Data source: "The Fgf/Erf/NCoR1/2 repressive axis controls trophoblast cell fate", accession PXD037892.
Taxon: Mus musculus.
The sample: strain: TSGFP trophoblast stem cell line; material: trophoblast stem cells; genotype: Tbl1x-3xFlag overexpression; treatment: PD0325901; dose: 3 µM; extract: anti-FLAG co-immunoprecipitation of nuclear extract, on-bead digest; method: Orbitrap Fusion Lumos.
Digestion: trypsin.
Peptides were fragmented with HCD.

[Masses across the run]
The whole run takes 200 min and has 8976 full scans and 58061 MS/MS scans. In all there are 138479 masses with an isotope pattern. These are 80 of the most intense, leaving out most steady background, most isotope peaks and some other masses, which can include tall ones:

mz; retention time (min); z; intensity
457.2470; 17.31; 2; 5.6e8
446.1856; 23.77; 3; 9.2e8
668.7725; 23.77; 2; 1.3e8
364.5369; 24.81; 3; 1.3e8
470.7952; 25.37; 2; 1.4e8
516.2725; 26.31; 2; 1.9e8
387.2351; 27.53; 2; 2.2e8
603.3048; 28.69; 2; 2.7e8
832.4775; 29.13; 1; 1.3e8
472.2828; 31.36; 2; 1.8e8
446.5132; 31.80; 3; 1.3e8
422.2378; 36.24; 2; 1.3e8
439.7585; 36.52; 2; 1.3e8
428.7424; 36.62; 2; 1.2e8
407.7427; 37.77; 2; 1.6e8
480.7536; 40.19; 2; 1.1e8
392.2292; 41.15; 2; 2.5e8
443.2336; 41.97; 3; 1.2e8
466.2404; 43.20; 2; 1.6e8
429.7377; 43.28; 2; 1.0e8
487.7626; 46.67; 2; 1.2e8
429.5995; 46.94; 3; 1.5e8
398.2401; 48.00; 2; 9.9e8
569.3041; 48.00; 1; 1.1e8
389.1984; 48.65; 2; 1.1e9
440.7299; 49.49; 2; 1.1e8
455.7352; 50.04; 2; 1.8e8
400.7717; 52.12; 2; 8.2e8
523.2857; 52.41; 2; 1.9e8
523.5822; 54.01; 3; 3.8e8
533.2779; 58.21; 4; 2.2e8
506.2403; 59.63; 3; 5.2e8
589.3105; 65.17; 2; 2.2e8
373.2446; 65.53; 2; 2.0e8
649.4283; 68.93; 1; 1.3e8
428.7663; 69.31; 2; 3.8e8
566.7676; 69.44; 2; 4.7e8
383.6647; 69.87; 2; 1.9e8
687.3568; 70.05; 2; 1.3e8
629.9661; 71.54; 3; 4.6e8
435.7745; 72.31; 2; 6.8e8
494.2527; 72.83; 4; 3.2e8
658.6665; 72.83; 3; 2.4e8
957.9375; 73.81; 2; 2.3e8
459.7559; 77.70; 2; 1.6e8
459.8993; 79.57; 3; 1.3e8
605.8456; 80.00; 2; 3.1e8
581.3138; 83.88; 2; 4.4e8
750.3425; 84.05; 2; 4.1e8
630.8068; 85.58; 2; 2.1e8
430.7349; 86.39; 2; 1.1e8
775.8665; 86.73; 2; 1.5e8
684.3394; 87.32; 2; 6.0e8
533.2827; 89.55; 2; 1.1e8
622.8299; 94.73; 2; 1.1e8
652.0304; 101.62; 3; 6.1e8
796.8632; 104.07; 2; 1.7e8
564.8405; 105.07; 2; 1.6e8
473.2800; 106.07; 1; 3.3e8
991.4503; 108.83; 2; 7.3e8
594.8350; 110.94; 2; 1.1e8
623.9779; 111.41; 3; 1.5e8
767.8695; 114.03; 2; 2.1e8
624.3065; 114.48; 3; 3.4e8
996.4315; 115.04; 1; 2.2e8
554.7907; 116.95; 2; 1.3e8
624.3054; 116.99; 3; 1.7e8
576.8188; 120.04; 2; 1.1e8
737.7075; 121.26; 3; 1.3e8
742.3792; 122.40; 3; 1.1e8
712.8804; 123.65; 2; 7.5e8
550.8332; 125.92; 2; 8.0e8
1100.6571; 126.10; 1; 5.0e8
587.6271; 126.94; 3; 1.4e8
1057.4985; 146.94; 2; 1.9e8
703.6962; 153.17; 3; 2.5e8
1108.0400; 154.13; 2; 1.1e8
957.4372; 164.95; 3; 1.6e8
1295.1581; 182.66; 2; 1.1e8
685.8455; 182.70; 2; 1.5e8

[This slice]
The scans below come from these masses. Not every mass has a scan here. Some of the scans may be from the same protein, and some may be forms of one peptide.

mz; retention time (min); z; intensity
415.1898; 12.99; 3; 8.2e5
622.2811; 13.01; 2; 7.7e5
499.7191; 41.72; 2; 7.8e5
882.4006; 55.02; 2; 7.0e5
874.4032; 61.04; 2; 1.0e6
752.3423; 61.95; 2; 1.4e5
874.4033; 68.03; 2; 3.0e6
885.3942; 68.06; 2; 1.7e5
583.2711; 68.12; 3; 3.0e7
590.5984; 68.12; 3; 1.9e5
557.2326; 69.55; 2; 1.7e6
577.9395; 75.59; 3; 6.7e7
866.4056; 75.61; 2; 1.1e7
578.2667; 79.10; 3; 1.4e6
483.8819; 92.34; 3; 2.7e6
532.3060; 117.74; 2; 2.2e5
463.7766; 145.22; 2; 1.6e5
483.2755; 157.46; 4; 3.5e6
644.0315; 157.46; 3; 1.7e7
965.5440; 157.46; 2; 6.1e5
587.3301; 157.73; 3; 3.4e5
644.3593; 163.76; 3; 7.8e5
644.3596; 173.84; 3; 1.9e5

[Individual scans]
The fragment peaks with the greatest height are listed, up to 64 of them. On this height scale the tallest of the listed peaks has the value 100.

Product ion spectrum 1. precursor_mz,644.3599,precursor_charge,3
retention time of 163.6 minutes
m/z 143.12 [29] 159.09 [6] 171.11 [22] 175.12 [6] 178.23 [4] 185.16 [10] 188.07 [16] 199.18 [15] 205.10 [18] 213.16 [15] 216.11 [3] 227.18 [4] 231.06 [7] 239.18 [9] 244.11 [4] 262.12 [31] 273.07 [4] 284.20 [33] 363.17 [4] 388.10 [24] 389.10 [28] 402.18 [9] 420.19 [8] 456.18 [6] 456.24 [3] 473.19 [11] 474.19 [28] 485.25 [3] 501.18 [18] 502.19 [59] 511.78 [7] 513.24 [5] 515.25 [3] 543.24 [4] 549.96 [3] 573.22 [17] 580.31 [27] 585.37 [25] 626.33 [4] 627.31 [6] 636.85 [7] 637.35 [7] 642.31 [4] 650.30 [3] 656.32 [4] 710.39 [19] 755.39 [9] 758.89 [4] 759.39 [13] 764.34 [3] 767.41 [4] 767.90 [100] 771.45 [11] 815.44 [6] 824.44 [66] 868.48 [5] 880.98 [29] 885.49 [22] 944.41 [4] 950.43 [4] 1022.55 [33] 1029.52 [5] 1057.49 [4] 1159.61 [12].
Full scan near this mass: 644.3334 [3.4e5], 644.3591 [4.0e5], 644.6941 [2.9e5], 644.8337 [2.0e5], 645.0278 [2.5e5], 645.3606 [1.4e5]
Ranked matches:
1. GLLIN(deam)FIHHNWPSLLR: 99%
Fragment assignments:
143.12	a2
159.09	imm. W
171.11	b2
175.12	y1
199.18	LL-CO internal
227.18	LL internal
284.20	b3
511.78	y8²⁺
513.24	N(deam)FIH internal
549.96	y13³⁺
580.31	y9²⁺
585.37	y5
636.85	y10²⁺
637.35	y10²⁺ iso1
710.39	y11²⁺
758.89	y12-H2O²⁺
759.39	y12-NH3²⁺
767.90	y12²⁺
771.45	y6
815.44	y13-H2O²⁺
824.44	y13²⁺
868.48	y7-NH3
880.98	y14²⁺
885.49	y7
1022.55	y8
1159.61	y9

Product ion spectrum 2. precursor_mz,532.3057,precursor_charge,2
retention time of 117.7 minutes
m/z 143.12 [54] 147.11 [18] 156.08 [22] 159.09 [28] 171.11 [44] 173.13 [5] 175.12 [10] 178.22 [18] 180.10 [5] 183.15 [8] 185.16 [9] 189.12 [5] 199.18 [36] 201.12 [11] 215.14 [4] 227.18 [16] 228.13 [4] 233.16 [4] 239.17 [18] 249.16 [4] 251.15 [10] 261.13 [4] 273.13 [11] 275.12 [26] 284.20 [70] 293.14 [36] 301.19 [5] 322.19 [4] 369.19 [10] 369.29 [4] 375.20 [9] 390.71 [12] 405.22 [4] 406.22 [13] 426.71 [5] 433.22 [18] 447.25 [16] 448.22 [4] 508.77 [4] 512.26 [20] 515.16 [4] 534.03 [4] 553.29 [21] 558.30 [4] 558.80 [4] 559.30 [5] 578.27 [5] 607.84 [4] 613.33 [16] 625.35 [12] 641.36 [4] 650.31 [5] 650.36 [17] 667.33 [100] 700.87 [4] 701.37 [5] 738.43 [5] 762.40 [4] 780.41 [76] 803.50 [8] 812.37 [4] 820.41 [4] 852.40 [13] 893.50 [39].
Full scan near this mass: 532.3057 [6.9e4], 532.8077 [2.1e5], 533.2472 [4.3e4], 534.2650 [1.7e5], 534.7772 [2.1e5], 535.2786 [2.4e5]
Against scan 1, the neutral mass is about 867.46 Da lighter. The peaks in common include scan 1's b2 and b3. Moved by the same mass, divided by the ion's charge: that scan's y13²⁺ to 390.71 (y6²⁺ here), y14²⁺ to 447.25 (y7²⁺ here).
Ranked matches:
1. GLLINFIHH: 99%
Fragment assignments:
143.12	a2
156.08	y1
171.11	b2
199.18	LL-CO internal
227.18	LL internal
228.13	IN internal
251.15	IH internal
275.12	y2-H2O
284.20	b3
293.14	y2
375.20	INF internal
390.71	y6²⁺
406.22	y3
447.25	y7²⁺
512.26	NFIH internal
553.29	y4
641.36	b6-NH3
650.31	y5-NH3
667.33	y5
780.41	y6
893.50	y7

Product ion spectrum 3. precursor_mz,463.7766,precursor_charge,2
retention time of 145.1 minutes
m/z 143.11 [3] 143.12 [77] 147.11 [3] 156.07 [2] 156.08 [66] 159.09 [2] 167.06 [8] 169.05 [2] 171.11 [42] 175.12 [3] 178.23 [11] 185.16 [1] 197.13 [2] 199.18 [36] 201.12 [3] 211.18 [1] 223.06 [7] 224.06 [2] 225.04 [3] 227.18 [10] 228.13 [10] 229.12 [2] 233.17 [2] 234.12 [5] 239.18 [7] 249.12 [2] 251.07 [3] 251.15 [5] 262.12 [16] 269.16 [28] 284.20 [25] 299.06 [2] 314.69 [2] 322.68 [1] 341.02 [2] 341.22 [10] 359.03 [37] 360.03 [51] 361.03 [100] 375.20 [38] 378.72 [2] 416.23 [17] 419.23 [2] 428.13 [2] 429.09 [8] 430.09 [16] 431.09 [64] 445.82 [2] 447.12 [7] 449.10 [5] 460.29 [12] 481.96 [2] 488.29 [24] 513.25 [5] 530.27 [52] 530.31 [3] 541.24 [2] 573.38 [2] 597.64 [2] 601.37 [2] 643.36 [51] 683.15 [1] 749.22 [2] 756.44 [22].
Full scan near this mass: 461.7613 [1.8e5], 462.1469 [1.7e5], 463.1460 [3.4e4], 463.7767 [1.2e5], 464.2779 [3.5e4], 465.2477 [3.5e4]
Relative to scan 2, this peptide measures about 137.06 Da lighter. Recurring here: scan 2's b2, b3 and y1. Shifted by that mass: that scan's y3 to 269.16 (y2 here), y4 to 416.23 (y3 here), y5 to 530.27 (y4 here), y6 to 643.36 (y5 here), y7 to 756.44 (y6 here).
Ranked matches:
1. GLLINFIH: 99%
Fragment assignments:
143.12	a2
156.08	y1
171.11	b2
199.18	LL-CO internal
227.18	LL internal
228.13	IN internal
234.12	NF-CO internal
251.15	y2-H2O
262.12	NF internal
269.16	y2
284.20	b3
341.22	LIN internal
375.20	INF internal
378.72	y6²⁺
416.23	y3
488.29	LINF internal
513.25	y4-NH3
530.27	y4
643.36	y5
756.44	y6

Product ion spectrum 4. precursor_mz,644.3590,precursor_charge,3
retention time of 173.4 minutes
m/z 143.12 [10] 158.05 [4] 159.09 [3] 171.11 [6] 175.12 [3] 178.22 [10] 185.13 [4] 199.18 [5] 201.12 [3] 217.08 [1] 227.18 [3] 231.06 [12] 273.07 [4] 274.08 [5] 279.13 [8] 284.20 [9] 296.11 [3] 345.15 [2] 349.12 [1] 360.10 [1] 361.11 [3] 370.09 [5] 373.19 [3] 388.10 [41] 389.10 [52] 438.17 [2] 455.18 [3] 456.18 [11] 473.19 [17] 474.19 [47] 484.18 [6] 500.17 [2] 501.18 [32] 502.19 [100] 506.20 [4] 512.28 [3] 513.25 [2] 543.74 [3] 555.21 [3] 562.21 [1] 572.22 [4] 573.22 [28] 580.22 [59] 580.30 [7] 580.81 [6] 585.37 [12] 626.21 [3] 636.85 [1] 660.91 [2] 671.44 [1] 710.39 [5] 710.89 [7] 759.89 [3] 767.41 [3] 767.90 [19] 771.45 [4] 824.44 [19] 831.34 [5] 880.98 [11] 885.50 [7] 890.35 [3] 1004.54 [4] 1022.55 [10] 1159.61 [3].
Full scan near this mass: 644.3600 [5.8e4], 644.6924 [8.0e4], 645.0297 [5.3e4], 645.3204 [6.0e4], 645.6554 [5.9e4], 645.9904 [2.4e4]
Same precursor as scan 1, but 10 min later. The peaks in common include scan 1's y7, y8, y9, y10²⁺, y11²⁺, y12²⁺, y13²⁺ and y14²⁺.
Ranked matches:
1. GLLIN(deam)FIHHNWPSLLR: 98%
Fragment assignments:
143.12	a2
159.09	imm. W
171.11	b2
175.12	y1
284.20	b3
513.25	N(deam)FIH internal
580.81	b10²⁺
585.37	y5
636.85	y10²⁺
710.39	y11²⁺
710.89	y11²⁺ iso1
767.90	y12²⁺
771.45	y6
824.44	y13²⁺
880.98	y14²⁺
885.50	y7
1004.54	y8-H2O
1022.55	y8
1159.61	y9

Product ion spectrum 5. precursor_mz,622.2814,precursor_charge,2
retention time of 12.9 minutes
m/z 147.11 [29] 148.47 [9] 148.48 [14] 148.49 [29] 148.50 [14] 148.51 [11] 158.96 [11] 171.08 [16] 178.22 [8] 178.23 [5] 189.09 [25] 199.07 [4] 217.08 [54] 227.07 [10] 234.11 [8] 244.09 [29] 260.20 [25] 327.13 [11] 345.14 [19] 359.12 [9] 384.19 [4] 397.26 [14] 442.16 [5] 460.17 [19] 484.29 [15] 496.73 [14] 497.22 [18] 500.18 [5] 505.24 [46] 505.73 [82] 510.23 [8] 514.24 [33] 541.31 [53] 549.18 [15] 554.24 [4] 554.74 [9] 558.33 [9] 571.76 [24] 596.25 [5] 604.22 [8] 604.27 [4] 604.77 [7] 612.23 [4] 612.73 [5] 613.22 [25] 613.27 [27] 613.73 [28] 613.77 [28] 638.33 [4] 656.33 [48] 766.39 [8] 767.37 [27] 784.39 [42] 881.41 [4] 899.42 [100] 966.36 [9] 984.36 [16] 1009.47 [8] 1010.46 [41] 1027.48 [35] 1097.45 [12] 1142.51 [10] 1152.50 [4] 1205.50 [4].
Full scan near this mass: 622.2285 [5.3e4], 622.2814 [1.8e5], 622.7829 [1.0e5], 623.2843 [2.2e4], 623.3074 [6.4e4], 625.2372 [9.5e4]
Ranked matches:
1. TDQDQDGSHIK: 99%
Fragment assignments:
147.11	y1
189.09	a2
199.07	b2-H2O
217.08	b2
244.09	DQ internal
260.20	y2
327.13	b3-H2O
345.14	b3
359.12	DQD internal
384.19	y7-NH3²⁺
397.26	y3
442.16	b4-H2O
460.17	b4
484.29	y4
505.24	y9-H2O²⁺
505.73	y9-NH3²⁺
514.24	y9²⁺
541.31	y5
571.76	y10²⁺
613.27	parent-H2O²⁺
613.77	parent-NH3²⁺
656.33	y6
766.39	y7-H2O
767.37	y7-NH3
784.39	y7
881.41	y8-H2O
899.42	y8
966.36	b9-H2O
984.36	b9
1009.47	y9-H2O
1010.46	y9-NH3
1027.48	y9
1097.45	b10
1142.51	y10

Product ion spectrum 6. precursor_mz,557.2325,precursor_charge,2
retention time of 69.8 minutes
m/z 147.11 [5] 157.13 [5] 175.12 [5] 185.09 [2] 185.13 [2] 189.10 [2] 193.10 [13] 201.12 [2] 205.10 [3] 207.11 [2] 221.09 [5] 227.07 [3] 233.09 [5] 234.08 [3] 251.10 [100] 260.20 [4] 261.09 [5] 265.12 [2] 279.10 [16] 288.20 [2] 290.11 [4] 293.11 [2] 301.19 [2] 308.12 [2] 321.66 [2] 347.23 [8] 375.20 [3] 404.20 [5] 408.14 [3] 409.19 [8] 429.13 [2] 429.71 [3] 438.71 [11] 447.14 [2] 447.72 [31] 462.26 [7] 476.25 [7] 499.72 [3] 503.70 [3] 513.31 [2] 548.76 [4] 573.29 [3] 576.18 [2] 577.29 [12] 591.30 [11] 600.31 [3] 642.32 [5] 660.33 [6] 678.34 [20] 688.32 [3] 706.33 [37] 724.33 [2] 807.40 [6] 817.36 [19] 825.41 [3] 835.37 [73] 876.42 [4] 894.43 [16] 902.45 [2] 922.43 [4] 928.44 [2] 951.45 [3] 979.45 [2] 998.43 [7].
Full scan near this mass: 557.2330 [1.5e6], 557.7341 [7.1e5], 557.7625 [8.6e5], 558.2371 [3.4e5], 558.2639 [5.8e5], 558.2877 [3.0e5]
Ranked matches:
1. N(deam)YEDEDSLK: 99%
Fragment assignments:
147.11	y1
201.12	SL internal
251.10	a2
260.20	y2
261.09	b2-H2O
265.12	YE-CO internal
279.10	b2
293.11	YE internal
347.23	y3
408.14	b3
447.14	DEDS internal
462.26	y4
499.72	y8²⁺
573.29	y5-H2O
591.30	y5
706.33	y6
817.36	y7-H2O
835.37	y7
998.43	y8

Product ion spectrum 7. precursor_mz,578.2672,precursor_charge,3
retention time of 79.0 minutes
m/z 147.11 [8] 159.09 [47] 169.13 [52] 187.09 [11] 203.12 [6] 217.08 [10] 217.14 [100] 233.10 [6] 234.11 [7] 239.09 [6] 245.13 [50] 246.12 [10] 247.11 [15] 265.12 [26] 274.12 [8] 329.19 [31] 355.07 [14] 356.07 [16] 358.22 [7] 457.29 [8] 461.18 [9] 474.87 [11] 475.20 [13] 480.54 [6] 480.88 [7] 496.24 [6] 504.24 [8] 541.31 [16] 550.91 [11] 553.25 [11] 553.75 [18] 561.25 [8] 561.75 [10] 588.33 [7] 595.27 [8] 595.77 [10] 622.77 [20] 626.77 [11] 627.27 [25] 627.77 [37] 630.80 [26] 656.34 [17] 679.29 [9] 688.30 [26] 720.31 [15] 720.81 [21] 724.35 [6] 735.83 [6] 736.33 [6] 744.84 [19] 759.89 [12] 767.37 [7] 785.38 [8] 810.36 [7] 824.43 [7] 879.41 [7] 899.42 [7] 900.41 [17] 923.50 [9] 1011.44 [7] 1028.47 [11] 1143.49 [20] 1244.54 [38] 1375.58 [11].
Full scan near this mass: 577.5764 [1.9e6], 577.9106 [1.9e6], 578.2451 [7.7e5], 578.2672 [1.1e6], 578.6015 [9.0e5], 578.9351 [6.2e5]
Relative to scan 5, this peptide measures about 489.23 Da heavier. Shared peaks include that scan's y1, y5 and y6.
Ranked matches:
1. IMIMTDQDQ(deam)DGSHIK: 98%
Fragment assignments:
147.11	y1
217.08	TD internal
217.14	a2
233.10	MT internal
245.13	b2
358.22	b3
541.31	y5
622.77	y11²⁺
656.34	y6
679.29	y12-H2O²⁺
688.30	y12²⁺
735.83	y13-H2O²⁺
736.33	y13-H2O²⁺ iso1
744.84	y13²⁺
767.37	y7-H2O
785.38	y7
810.36	y14²⁺
900.41	y8
1011.44	y9-NH3
1028.47	y9
1143.49	y10
1244.54	y11
1375.58	y12

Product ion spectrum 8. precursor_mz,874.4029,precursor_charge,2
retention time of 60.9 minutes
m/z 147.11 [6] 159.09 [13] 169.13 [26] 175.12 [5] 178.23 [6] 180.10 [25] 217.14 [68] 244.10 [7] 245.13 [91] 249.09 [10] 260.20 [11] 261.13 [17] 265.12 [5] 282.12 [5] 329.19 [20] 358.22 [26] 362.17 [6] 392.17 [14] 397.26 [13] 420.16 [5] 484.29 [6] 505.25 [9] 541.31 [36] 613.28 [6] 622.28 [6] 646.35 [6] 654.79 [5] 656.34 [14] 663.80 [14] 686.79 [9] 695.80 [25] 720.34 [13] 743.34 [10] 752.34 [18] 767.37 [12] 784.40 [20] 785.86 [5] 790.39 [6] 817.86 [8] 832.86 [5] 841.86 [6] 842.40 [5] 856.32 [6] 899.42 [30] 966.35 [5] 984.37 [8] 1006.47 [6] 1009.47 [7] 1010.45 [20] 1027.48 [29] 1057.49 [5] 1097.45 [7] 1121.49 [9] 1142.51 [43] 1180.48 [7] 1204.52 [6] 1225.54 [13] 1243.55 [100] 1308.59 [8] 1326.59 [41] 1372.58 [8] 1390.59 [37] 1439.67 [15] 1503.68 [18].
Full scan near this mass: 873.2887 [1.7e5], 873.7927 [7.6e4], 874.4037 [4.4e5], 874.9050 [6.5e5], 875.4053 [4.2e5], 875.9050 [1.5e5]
Compared with scan 7, the neutral mass is about 15.01 Da heavier. Recurring here: that scan's b2, b3, y1, y5 and y6. Moved by the same mass, divided by the ion's charge: scan 7's y12 to 1390.59, y12²⁺ to 695.80, y13²⁺ to 752.34, y14²⁺ to 817.86.
Ranked matches:
1. IMIM(ox)TDQDQDGSHIK: 99%
Fragment assignments:
147.11	y1
217.14	a2
245.13	b2
249.09	M(ox)T internal
260.20	y2
261.13	IM(ox) internal
282.12	GSH internal
358.22	b3
362.17	IM(ox)T internal
392.17	MIM(ox) internal
397.26	y3
484.29	y4
505.25	b4
541.31	y5
613.28	y11-H2O²⁺
622.28	y11²⁺
656.34	y6
663.80	y12-CH4SO²⁺
686.79	y12-H2O²⁺
695.80	y12²⁺
720.34	y13-CH4SO²⁺
743.34	y13-H2O²⁺
752.34	y13²⁺
767.37	y7-NH3
784.40	y7
785.86	y14-CH4SO²⁺
817.86	y14²⁺
842.40	parent-CH4SO²⁺
899.42	y8
1009.47	y9-H2O
1010.45	y9-NH3
1027.48	y9
1142.51	y10
1225.54	y11-H2O
1243.55	y11
1326.59	y12-CH4SO
1372.58	y12-H2O
1390.59	y12
1439.67	y13-CH4SO
1503.68	y13
Apparently also in the isolation window: EYWM(ox)DSEGEM(ox)KPGR, charge 2, m/z 873.86; its peaks: y1 175.12, y3 329.19, y7 790.39, y9 1006.47, y10 1121.49

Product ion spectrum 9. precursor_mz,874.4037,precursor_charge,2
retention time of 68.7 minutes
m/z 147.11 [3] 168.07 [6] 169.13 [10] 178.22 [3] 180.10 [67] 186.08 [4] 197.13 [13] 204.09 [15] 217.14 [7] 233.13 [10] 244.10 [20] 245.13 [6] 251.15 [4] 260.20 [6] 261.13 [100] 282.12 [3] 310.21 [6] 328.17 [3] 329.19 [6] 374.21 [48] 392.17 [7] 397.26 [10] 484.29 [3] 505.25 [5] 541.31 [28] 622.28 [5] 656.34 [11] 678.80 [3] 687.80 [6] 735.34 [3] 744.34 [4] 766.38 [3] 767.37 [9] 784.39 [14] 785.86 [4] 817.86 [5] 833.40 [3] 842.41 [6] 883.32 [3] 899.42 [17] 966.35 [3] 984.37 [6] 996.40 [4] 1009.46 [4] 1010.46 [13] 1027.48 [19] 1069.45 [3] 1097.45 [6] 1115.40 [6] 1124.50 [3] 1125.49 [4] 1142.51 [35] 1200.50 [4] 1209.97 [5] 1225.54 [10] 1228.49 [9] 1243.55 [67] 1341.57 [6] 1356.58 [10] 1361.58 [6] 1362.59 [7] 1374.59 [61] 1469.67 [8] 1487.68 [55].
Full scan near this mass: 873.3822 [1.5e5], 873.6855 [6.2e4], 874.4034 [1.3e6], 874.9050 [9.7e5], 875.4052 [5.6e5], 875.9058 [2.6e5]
Same precursor as scan 8, but 8 min later. A modification may sit on another residue here, which would move the fragments between the two sites. Shared peaks include that scan's y6, y7, y8, y9, y10, y11, y11²⁺ and y14²⁺.
Ranked matches:
1. IM(ox)IMTDQDQDGSHIK: 99%
Fragment assignments:
147.11	y1
197.13	b2-CH4SO
217.14	IM-CO internal
233.13	a2
245.13	IM internal
251.15	HI internal
260.20	y2
261.13	b2
282.12	GSH internal
310.21	b3-CH4SO
374.21	b3
392.17	M(ox)IM internal
397.26	y3
484.29	y4
505.25	b4
541.31	y5
622.28	y11²⁺
656.34	y6
678.80	y12-H2O²⁺
687.80	y12²⁺
735.34	y13-H2O²⁺
744.34	y13²⁺
766.38	y7-H2O
767.37	y7-NH3
784.39	y7
785.86	y14-CH4SO²⁺
817.86	y14²⁺
842.41	parent-CH4SO²⁺
899.42	y8
1009.46	y9-H2O
1010.46	y9-NH3
1027.48	y9
1124.50	y10-H2O
1125.49	y10-NH3
1142.51	y10
1225.54	y11-H2O
1243.55	y11
1356.58	y12-H2O
1374.59	y12
1469.67	y13-H2O
1487.68	y13

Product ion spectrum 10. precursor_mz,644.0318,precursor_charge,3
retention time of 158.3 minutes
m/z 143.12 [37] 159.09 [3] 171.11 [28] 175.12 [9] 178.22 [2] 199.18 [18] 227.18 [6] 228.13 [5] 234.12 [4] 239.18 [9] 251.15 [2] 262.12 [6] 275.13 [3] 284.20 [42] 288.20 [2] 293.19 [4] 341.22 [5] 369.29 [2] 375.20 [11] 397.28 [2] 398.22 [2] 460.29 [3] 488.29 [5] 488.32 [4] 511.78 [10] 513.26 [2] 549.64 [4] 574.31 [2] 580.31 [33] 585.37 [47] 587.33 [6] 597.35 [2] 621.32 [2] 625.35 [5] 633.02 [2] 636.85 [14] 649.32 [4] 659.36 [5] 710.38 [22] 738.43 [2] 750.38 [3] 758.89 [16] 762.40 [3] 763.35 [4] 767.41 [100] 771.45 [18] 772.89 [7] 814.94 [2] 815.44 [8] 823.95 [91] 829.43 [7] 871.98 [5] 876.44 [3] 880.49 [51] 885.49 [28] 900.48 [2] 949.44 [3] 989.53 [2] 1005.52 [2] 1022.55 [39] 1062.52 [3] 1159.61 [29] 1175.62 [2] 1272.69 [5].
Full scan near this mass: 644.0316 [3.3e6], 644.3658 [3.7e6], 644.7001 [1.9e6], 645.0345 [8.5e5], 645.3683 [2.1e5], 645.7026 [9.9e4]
Compared with scan 4, this peptide measures about 0.98 Da lighter. Shared peaks include that scan's y1, y5, y6, y7, y8, y9, y10²⁺ and y11²⁺. Shifted by that mass, divided by the ion's charge: that scan's y12²⁺ to 767.41, y13²⁺ to 823.95, y14²⁺ to 880.49.
Ranked matches:
1. GLLINFIHHNWPSLLR: 99%
Fragment assignments:
143.12	a2
159.09	imm. W
171.11	b2
175.12	y1
199.18	LL-CO internal
227.18	LL internal
228.13	IN internal
234.12	NF-CO internal
251.15	IH internal
262.12	NF internal
275.13	HH internal
284.20	b3
288.20	y2
293.19	y5²⁺
341.22	LIN internal
369.29	a4
375.20	INF internal
397.28	b4
398.22	FIH internal
488.29	LINF internal
488.32	y4
511.78	y8²⁺
549.64	y13³⁺
580.31	y9²⁺
585.37	y5
587.33	y14³⁺
636.85	y10²⁺
710.38	y11²⁺
758.89	y12-NH3²⁺
767.41	y12²⁺
771.45	y6
814.94	y13-H2O²⁺
815.44	y13-NH3²⁺
823.95	y13²⁺
871.98	y14-NH3²⁺
880.49	y14²⁺
885.49	y7
1005.52	y8-NH3
1022.55	y8
1159.61	y9
1272.69	y10

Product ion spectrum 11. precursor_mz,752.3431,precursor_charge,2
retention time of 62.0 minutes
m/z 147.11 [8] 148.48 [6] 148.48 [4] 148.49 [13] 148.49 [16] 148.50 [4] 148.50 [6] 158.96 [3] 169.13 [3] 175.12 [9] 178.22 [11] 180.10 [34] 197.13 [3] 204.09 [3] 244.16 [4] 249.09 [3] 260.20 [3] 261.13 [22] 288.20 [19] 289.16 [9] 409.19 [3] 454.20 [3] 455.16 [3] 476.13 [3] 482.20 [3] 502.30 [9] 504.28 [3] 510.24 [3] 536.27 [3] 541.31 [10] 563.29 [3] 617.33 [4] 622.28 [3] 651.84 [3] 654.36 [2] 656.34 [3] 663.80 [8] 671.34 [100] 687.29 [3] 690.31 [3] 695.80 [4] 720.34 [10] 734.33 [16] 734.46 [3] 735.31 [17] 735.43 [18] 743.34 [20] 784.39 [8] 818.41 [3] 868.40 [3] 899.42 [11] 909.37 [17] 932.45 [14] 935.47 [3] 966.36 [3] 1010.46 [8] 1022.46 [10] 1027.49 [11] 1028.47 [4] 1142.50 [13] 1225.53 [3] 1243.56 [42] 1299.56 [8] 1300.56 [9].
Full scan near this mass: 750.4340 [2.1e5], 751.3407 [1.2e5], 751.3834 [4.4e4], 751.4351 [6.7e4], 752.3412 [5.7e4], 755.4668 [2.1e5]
Compared with scan 8, this peptide measures about 244.12 Da lighter. Shared peaks include scan 8's y6, y7, y8, y9, y10, y11, y11²⁺ and y12²⁺. Moved by the same mass: scan 8's b4 to 261.13 (b2 here).
Ranked matches:
1. IM(ox)TDQDQDGSHIK: 99%
Fragment assignments:
147.11	y1
197.13	b2-CH4SO
260.20	y2
261.13	b2
541.31	y5
622.28	y11²⁺
656.34	y6
663.80	y12-CH4SO²⁺
687.29	y12-NH3²⁺
695.80	y12²⁺
720.34	parent-CH4SO²⁺
743.34	parent-H2O²⁺
784.39	y7
899.42	y8
1010.46	y9-NH3
1027.49	y9
1142.50	y10
1225.53	y11-H2O
1243.56	y11

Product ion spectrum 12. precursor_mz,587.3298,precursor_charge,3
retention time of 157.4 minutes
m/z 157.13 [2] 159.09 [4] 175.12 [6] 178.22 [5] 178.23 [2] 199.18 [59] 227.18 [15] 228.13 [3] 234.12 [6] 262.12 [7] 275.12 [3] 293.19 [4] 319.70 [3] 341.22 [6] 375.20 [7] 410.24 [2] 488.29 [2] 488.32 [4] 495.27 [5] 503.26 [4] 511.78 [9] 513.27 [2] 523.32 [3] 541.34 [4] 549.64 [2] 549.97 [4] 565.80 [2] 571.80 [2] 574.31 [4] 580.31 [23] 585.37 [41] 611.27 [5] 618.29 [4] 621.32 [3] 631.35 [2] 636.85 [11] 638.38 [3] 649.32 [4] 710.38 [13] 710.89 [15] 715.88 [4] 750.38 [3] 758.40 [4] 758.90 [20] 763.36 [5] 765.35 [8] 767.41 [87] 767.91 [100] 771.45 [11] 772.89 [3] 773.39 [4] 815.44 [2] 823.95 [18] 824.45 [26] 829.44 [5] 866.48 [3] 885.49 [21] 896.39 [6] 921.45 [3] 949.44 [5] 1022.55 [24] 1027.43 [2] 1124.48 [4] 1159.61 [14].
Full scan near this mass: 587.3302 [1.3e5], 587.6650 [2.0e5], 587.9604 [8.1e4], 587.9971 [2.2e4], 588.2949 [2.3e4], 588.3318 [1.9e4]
Compared with scan 10, this peptide measures about 170.11 Da lighter. Recurring here: scan 10's y8²⁺, y9, y9²⁺, y10²⁺, y11²⁺, y12²⁺, y13²⁺ and y13³⁺. Shifted by that mass: scan 10's b4 to 227.18 (b2 here).
Ranked matches:
1. LINFIHHNWPSLLR: 99%
Fragment assignments:
159.09	imm. W
175.12	y1
199.18	a2
227.18	b2
228.13	IN internal
234.12	NF-CO internal
262.12	NF internal
275.12	HH internal
293.19	y5²⁺
341.22	b3
375.20	INF internal
488.29	b4
488.32	y4
495.27	b8²⁺
511.78	y8²⁺
549.64	y13³⁺
571.80	y9-NH3²⁺
580.31	y9²⁺
585.37	y5
636.85	y10²⁺
710.38	y11²⁺
710.89	y11²⁺ iso1
758.40	y12-H2O²⁺
758.90	y12-NH3²⁺
767.41	y12²⁺
767.91	y12²⁺ iso1
771.45	y6
815.44	y13-NH3²⁺
823.95	y13²⁺
824.45	y13²⁺ iso1
885.49	y7
1022.55	y8
1159.61	y9

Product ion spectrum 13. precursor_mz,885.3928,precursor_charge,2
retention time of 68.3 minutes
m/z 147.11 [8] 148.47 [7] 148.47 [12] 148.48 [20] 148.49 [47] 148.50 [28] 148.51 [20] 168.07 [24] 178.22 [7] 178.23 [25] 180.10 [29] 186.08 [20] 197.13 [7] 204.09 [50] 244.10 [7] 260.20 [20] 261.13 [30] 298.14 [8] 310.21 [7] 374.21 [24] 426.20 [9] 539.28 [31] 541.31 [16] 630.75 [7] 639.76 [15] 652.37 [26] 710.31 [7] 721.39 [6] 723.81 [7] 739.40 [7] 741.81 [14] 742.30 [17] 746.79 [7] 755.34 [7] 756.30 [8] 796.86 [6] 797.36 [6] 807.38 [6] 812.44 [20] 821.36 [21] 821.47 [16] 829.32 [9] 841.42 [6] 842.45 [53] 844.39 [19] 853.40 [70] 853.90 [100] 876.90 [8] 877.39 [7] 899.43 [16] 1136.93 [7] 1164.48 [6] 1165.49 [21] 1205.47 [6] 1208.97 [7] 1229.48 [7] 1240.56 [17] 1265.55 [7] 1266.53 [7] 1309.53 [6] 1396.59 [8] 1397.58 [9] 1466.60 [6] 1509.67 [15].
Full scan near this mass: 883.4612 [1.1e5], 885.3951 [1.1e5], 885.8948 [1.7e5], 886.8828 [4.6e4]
Compared with scan 9, this peptide measures about 21.98 Da heavier. Shared peaks include scan 9's b2, b3, y1, y2, y5 and y8. Shifted by that mass, divided by the ion's charge: scan 9's y10 to 1164.48, y11 to 1265.55, y12 to 1396.59, y13 to 1509.67, y13²⁺ to 755.34.
Ranked matches:
1. IM(ox)IMTDQDQDGSHIK with a sodium ion in place of a proton (+21.982 Da) (unlocalised): 90%
Fragment assignments:
147.11	y1
197.13	b2-CH4SO
260.20	y2
261.13	b2
310.21	b3-CH4SO
374.21	b3
541.31	y5
746.79	b13-H2O²⁺
755.34	y13²⁺
853.40	parent-CH4SO²⁺
853.90	parent-CH4SO²⁺ iso1
876.90	parent-NH3²⁺
899.43	y8
1164.48	y10
1165.49	b10-CH4SO
1229.48	b10
1265.55	y11
1309.53	b12-CH4SO
1396.59	y12
1397.58	y12 iso1
1509.67	y13

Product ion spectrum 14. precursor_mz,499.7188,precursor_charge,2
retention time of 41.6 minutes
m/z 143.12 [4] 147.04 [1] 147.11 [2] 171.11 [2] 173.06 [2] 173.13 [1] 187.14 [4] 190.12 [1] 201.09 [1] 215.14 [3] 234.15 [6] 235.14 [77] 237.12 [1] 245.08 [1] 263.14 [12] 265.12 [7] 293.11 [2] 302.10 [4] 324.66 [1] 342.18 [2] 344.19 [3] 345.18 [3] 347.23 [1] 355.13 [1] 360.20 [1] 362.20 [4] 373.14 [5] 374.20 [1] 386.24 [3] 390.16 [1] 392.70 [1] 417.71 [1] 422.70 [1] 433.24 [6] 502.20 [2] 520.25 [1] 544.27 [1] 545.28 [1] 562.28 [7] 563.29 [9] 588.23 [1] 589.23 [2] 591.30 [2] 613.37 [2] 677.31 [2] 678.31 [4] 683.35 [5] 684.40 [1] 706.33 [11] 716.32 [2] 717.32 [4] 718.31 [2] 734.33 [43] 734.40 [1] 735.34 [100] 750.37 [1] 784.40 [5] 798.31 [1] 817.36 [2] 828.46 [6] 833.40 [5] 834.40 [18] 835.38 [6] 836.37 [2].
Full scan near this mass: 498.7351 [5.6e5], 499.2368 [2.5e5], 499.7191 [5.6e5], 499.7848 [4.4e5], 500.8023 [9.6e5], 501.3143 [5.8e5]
Compared with scan 6, this peptide measures about 115.03 Da lighter. The peaks in common include that scan's y1, y3, y5 and y6. Moved by the same mass: scan 6's b3 to 293.11 (b2 here).
Ranked matches:
1. YEDEDSLK: 80%
2. anything else: 20%
Fragment assignments:
147.11	y1
265.12	a2
293.11	b2
347.23	y3
591.30	y5
706.33	y6
817.36	y7-H2O

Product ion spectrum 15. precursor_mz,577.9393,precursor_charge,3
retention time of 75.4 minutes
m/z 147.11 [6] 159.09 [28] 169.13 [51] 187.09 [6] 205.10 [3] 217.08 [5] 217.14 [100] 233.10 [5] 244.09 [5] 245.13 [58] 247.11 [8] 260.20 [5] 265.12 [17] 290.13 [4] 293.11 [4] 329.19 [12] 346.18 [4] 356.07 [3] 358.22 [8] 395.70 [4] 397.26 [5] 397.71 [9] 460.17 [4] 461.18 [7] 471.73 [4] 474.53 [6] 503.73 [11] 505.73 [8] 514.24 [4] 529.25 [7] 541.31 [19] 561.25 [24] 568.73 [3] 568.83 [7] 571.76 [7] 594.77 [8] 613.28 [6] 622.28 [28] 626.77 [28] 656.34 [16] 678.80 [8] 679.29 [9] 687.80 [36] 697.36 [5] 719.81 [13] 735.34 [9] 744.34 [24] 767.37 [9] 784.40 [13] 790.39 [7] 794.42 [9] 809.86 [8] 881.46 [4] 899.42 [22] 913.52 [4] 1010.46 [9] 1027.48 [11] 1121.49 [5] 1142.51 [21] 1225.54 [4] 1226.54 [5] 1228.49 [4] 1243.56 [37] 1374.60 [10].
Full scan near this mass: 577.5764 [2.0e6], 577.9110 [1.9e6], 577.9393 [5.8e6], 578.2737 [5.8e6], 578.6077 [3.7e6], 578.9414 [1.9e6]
Compared with scan 7, this peptide measures about 0.98 Da lighter. Shared peaks include scan 7's b2, b3, y1, y5 and y6. Shifted by that mass: scan 7's y7 to 784.40, y8 to 899.42, y9 to 1027.48, y10 to 1142.51, y11 to 1243.56.
Ranked matches:
1. IMIMTDQDQDGSHIK: 99%
Fragment assignments:
147.11	y1
205.10	MT-CO internal
217.08	TD internal
217.14	a2
233.10	MT internal
244.09	DQ internal
245.13	b2
260.20	y2
346.18	IMT internal
358.22	b3
397.26	y3
460.17	TDQD internal
505.73	y9-NH3²⁺
514.24	y9²⁺
541.31	y5
571.76	y10²⁺
613.28	y11-H2O²⁺
622.28	y11²⁺
656.34	y6
678.80	y12-H2O²⁺
679.29	y12-NH3²⁺
687.80	y12²⁺
735.34	y13-H2O²⁺
744.34	y13²⁺
767.37	y7-NH3
784.40	y7
809.86	y14²⁺
899.42	y8
1010.46	y9-NH3
1027.48	y9
1142.51	y10
1225.54	y11-H2O
1226.54	y11-NH3
1243.56	y11
1374.60	y12

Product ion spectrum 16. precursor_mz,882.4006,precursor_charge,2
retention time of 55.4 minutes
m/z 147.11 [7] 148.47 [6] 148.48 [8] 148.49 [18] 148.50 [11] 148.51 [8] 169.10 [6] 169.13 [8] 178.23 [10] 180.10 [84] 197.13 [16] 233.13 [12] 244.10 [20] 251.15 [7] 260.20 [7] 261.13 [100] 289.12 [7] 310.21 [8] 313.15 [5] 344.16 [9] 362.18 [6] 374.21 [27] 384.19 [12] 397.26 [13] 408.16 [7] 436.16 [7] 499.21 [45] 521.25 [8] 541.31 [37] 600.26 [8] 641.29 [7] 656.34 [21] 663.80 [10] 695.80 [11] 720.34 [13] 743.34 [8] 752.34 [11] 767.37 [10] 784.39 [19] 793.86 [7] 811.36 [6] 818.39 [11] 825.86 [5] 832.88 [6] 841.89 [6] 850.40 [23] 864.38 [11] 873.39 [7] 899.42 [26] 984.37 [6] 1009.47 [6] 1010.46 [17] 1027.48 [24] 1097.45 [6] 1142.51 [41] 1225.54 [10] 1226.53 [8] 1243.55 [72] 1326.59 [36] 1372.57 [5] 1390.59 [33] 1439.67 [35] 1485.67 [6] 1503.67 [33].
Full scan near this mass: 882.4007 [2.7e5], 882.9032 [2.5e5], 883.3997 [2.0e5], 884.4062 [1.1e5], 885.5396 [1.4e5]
Relative to scan 9, this peptide measures about 15.99 Da heavier. The peaks in common include scan 9's y3, y5, y6, y7, y8, y9, y10 and y11. Moved by the same mass, divided by the ion's charge: that scan's b4 to 521.25, y12 to 1390.59, y12²⁺ to 695.80, y13 to 1503.67, y13²⁺ to 752.34.
Ranked matches:
1. IM(ox)IM(ox)TDQDQDGSHIK: 99%
Fragment assignments:
147.11	y1
197.13	b2-CH4SO
233.13	a2
251.15	HI internal
260.20	y2
261.13	b2
310.21	b3-CH4SO
344.16	IM(ox)T-H2O internal
362.18	IM(ox)T internal
374.21	b3
384.19	y7-NH3²⁺
397.26	y3
408.16	M(ox)IM(ox) internal
521.25	b4
541.31	y5
656.34	y6
663.80	y12-CH4SO²⁺
695.80	y12²⁺
720.34	y13-CH4SO²⁺
743.34	y13-H2O²⁺
752.34	y13²⁺
767.37	y7-NH3
784.39	y7
793.86	y14-CH4SO²⁺
825.86	y14²⁺
850.40	parent-CH4SO²⁺
873.39	parent-H2O²⁺
899.42	y8
1009.47	y9-H2O
1010.46	y9-NH3
1027.48	y9
1142.51	y10
1225.54	y11-H2O
1226.53	y11-NH3
1243.55	y11
1326.59	y12-CH4SO
1372.57	y12-H2O
1390.59	y12
1439.67	y13-CH4SO
1485.67	y13-H2O
1503.67	y13

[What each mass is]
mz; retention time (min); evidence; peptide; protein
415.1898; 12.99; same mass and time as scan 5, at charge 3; TDQDQDGSHIK; Top2a (or a close relative)
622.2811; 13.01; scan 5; TDQDQDGSHIK; Top2a (or a close relative)
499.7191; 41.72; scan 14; YEDEDSLK (uncertain); Top2a, if the peptide is right
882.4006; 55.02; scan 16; IM(ox)IM(ox)TDQDQDGSHIK; Top2a (or a close relative)
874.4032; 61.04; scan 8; IMIM(ox)TDQDQDGSHIK; Top2a (or a close relative)
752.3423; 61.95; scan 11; IM(ox)TDQDQDGSHIK; Top2a (or a close relative)
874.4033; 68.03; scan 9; IM(ox)IMTDQDQDGSHIK; Top2a (or a close relative)
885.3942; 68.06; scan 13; IM(ox)IMTDQDQDGSHIK + a sodium ion in place of a proton (+21.982 Da) (site open); Top2a (or a close relative)
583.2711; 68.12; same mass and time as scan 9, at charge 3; IM(ox)IMTDQDQDGSHIK; Top2a (or a close relative)
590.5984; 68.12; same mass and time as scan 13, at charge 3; IM(ox)IMTDQDQDGSHIK, carrying a sodium ion in place of a proton (+21.982 Da) at an undetermined site; Top2a (or a close relative)
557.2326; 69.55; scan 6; N(deam)YEDEDSLK; Top2a
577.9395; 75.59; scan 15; IMIMTDQDQDGSHIK; Top2a (or a close relative)
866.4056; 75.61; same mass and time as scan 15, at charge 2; IMIMTDQDQDGSHIK; Top2a (or a close relative)
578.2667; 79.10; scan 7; IMIMTDQDQ(deam)DGSHIK; Top2a (or a close relative)
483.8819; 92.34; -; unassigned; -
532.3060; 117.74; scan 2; GLLINFIHH; Top2a (or a close relative)
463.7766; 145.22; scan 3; GLLINFIH; Top2a (or a close relative)
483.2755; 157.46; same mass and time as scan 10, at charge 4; GLLINFIHHNWPSLLR; Top2a
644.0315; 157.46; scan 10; GLLINFIHHNWPSLLR; Top2a
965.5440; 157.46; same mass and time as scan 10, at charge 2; GLLINFIHHNWPSLLR; Top2a
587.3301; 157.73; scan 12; LINFIHHNWPSLLR; Top2a
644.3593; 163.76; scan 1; GLLIN(deam)FIHHNWPSLLR; Top2a
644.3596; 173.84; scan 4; GLLIN(deam)FIHHNWPSLLR; Top2a

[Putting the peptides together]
- Scans 1, 2, 3, 4, 5, 6, 7, 8, 9, 10, 11, 12, 13, 15 and 16: 8 peptides of DNA topoisomerase 2-alpha (Top2a, Q01320). These scans cover residues 520-528 and 535-565 of its 1528 residues. 5 of the peptides could also come from a close relative. Scan 14 may belong here too.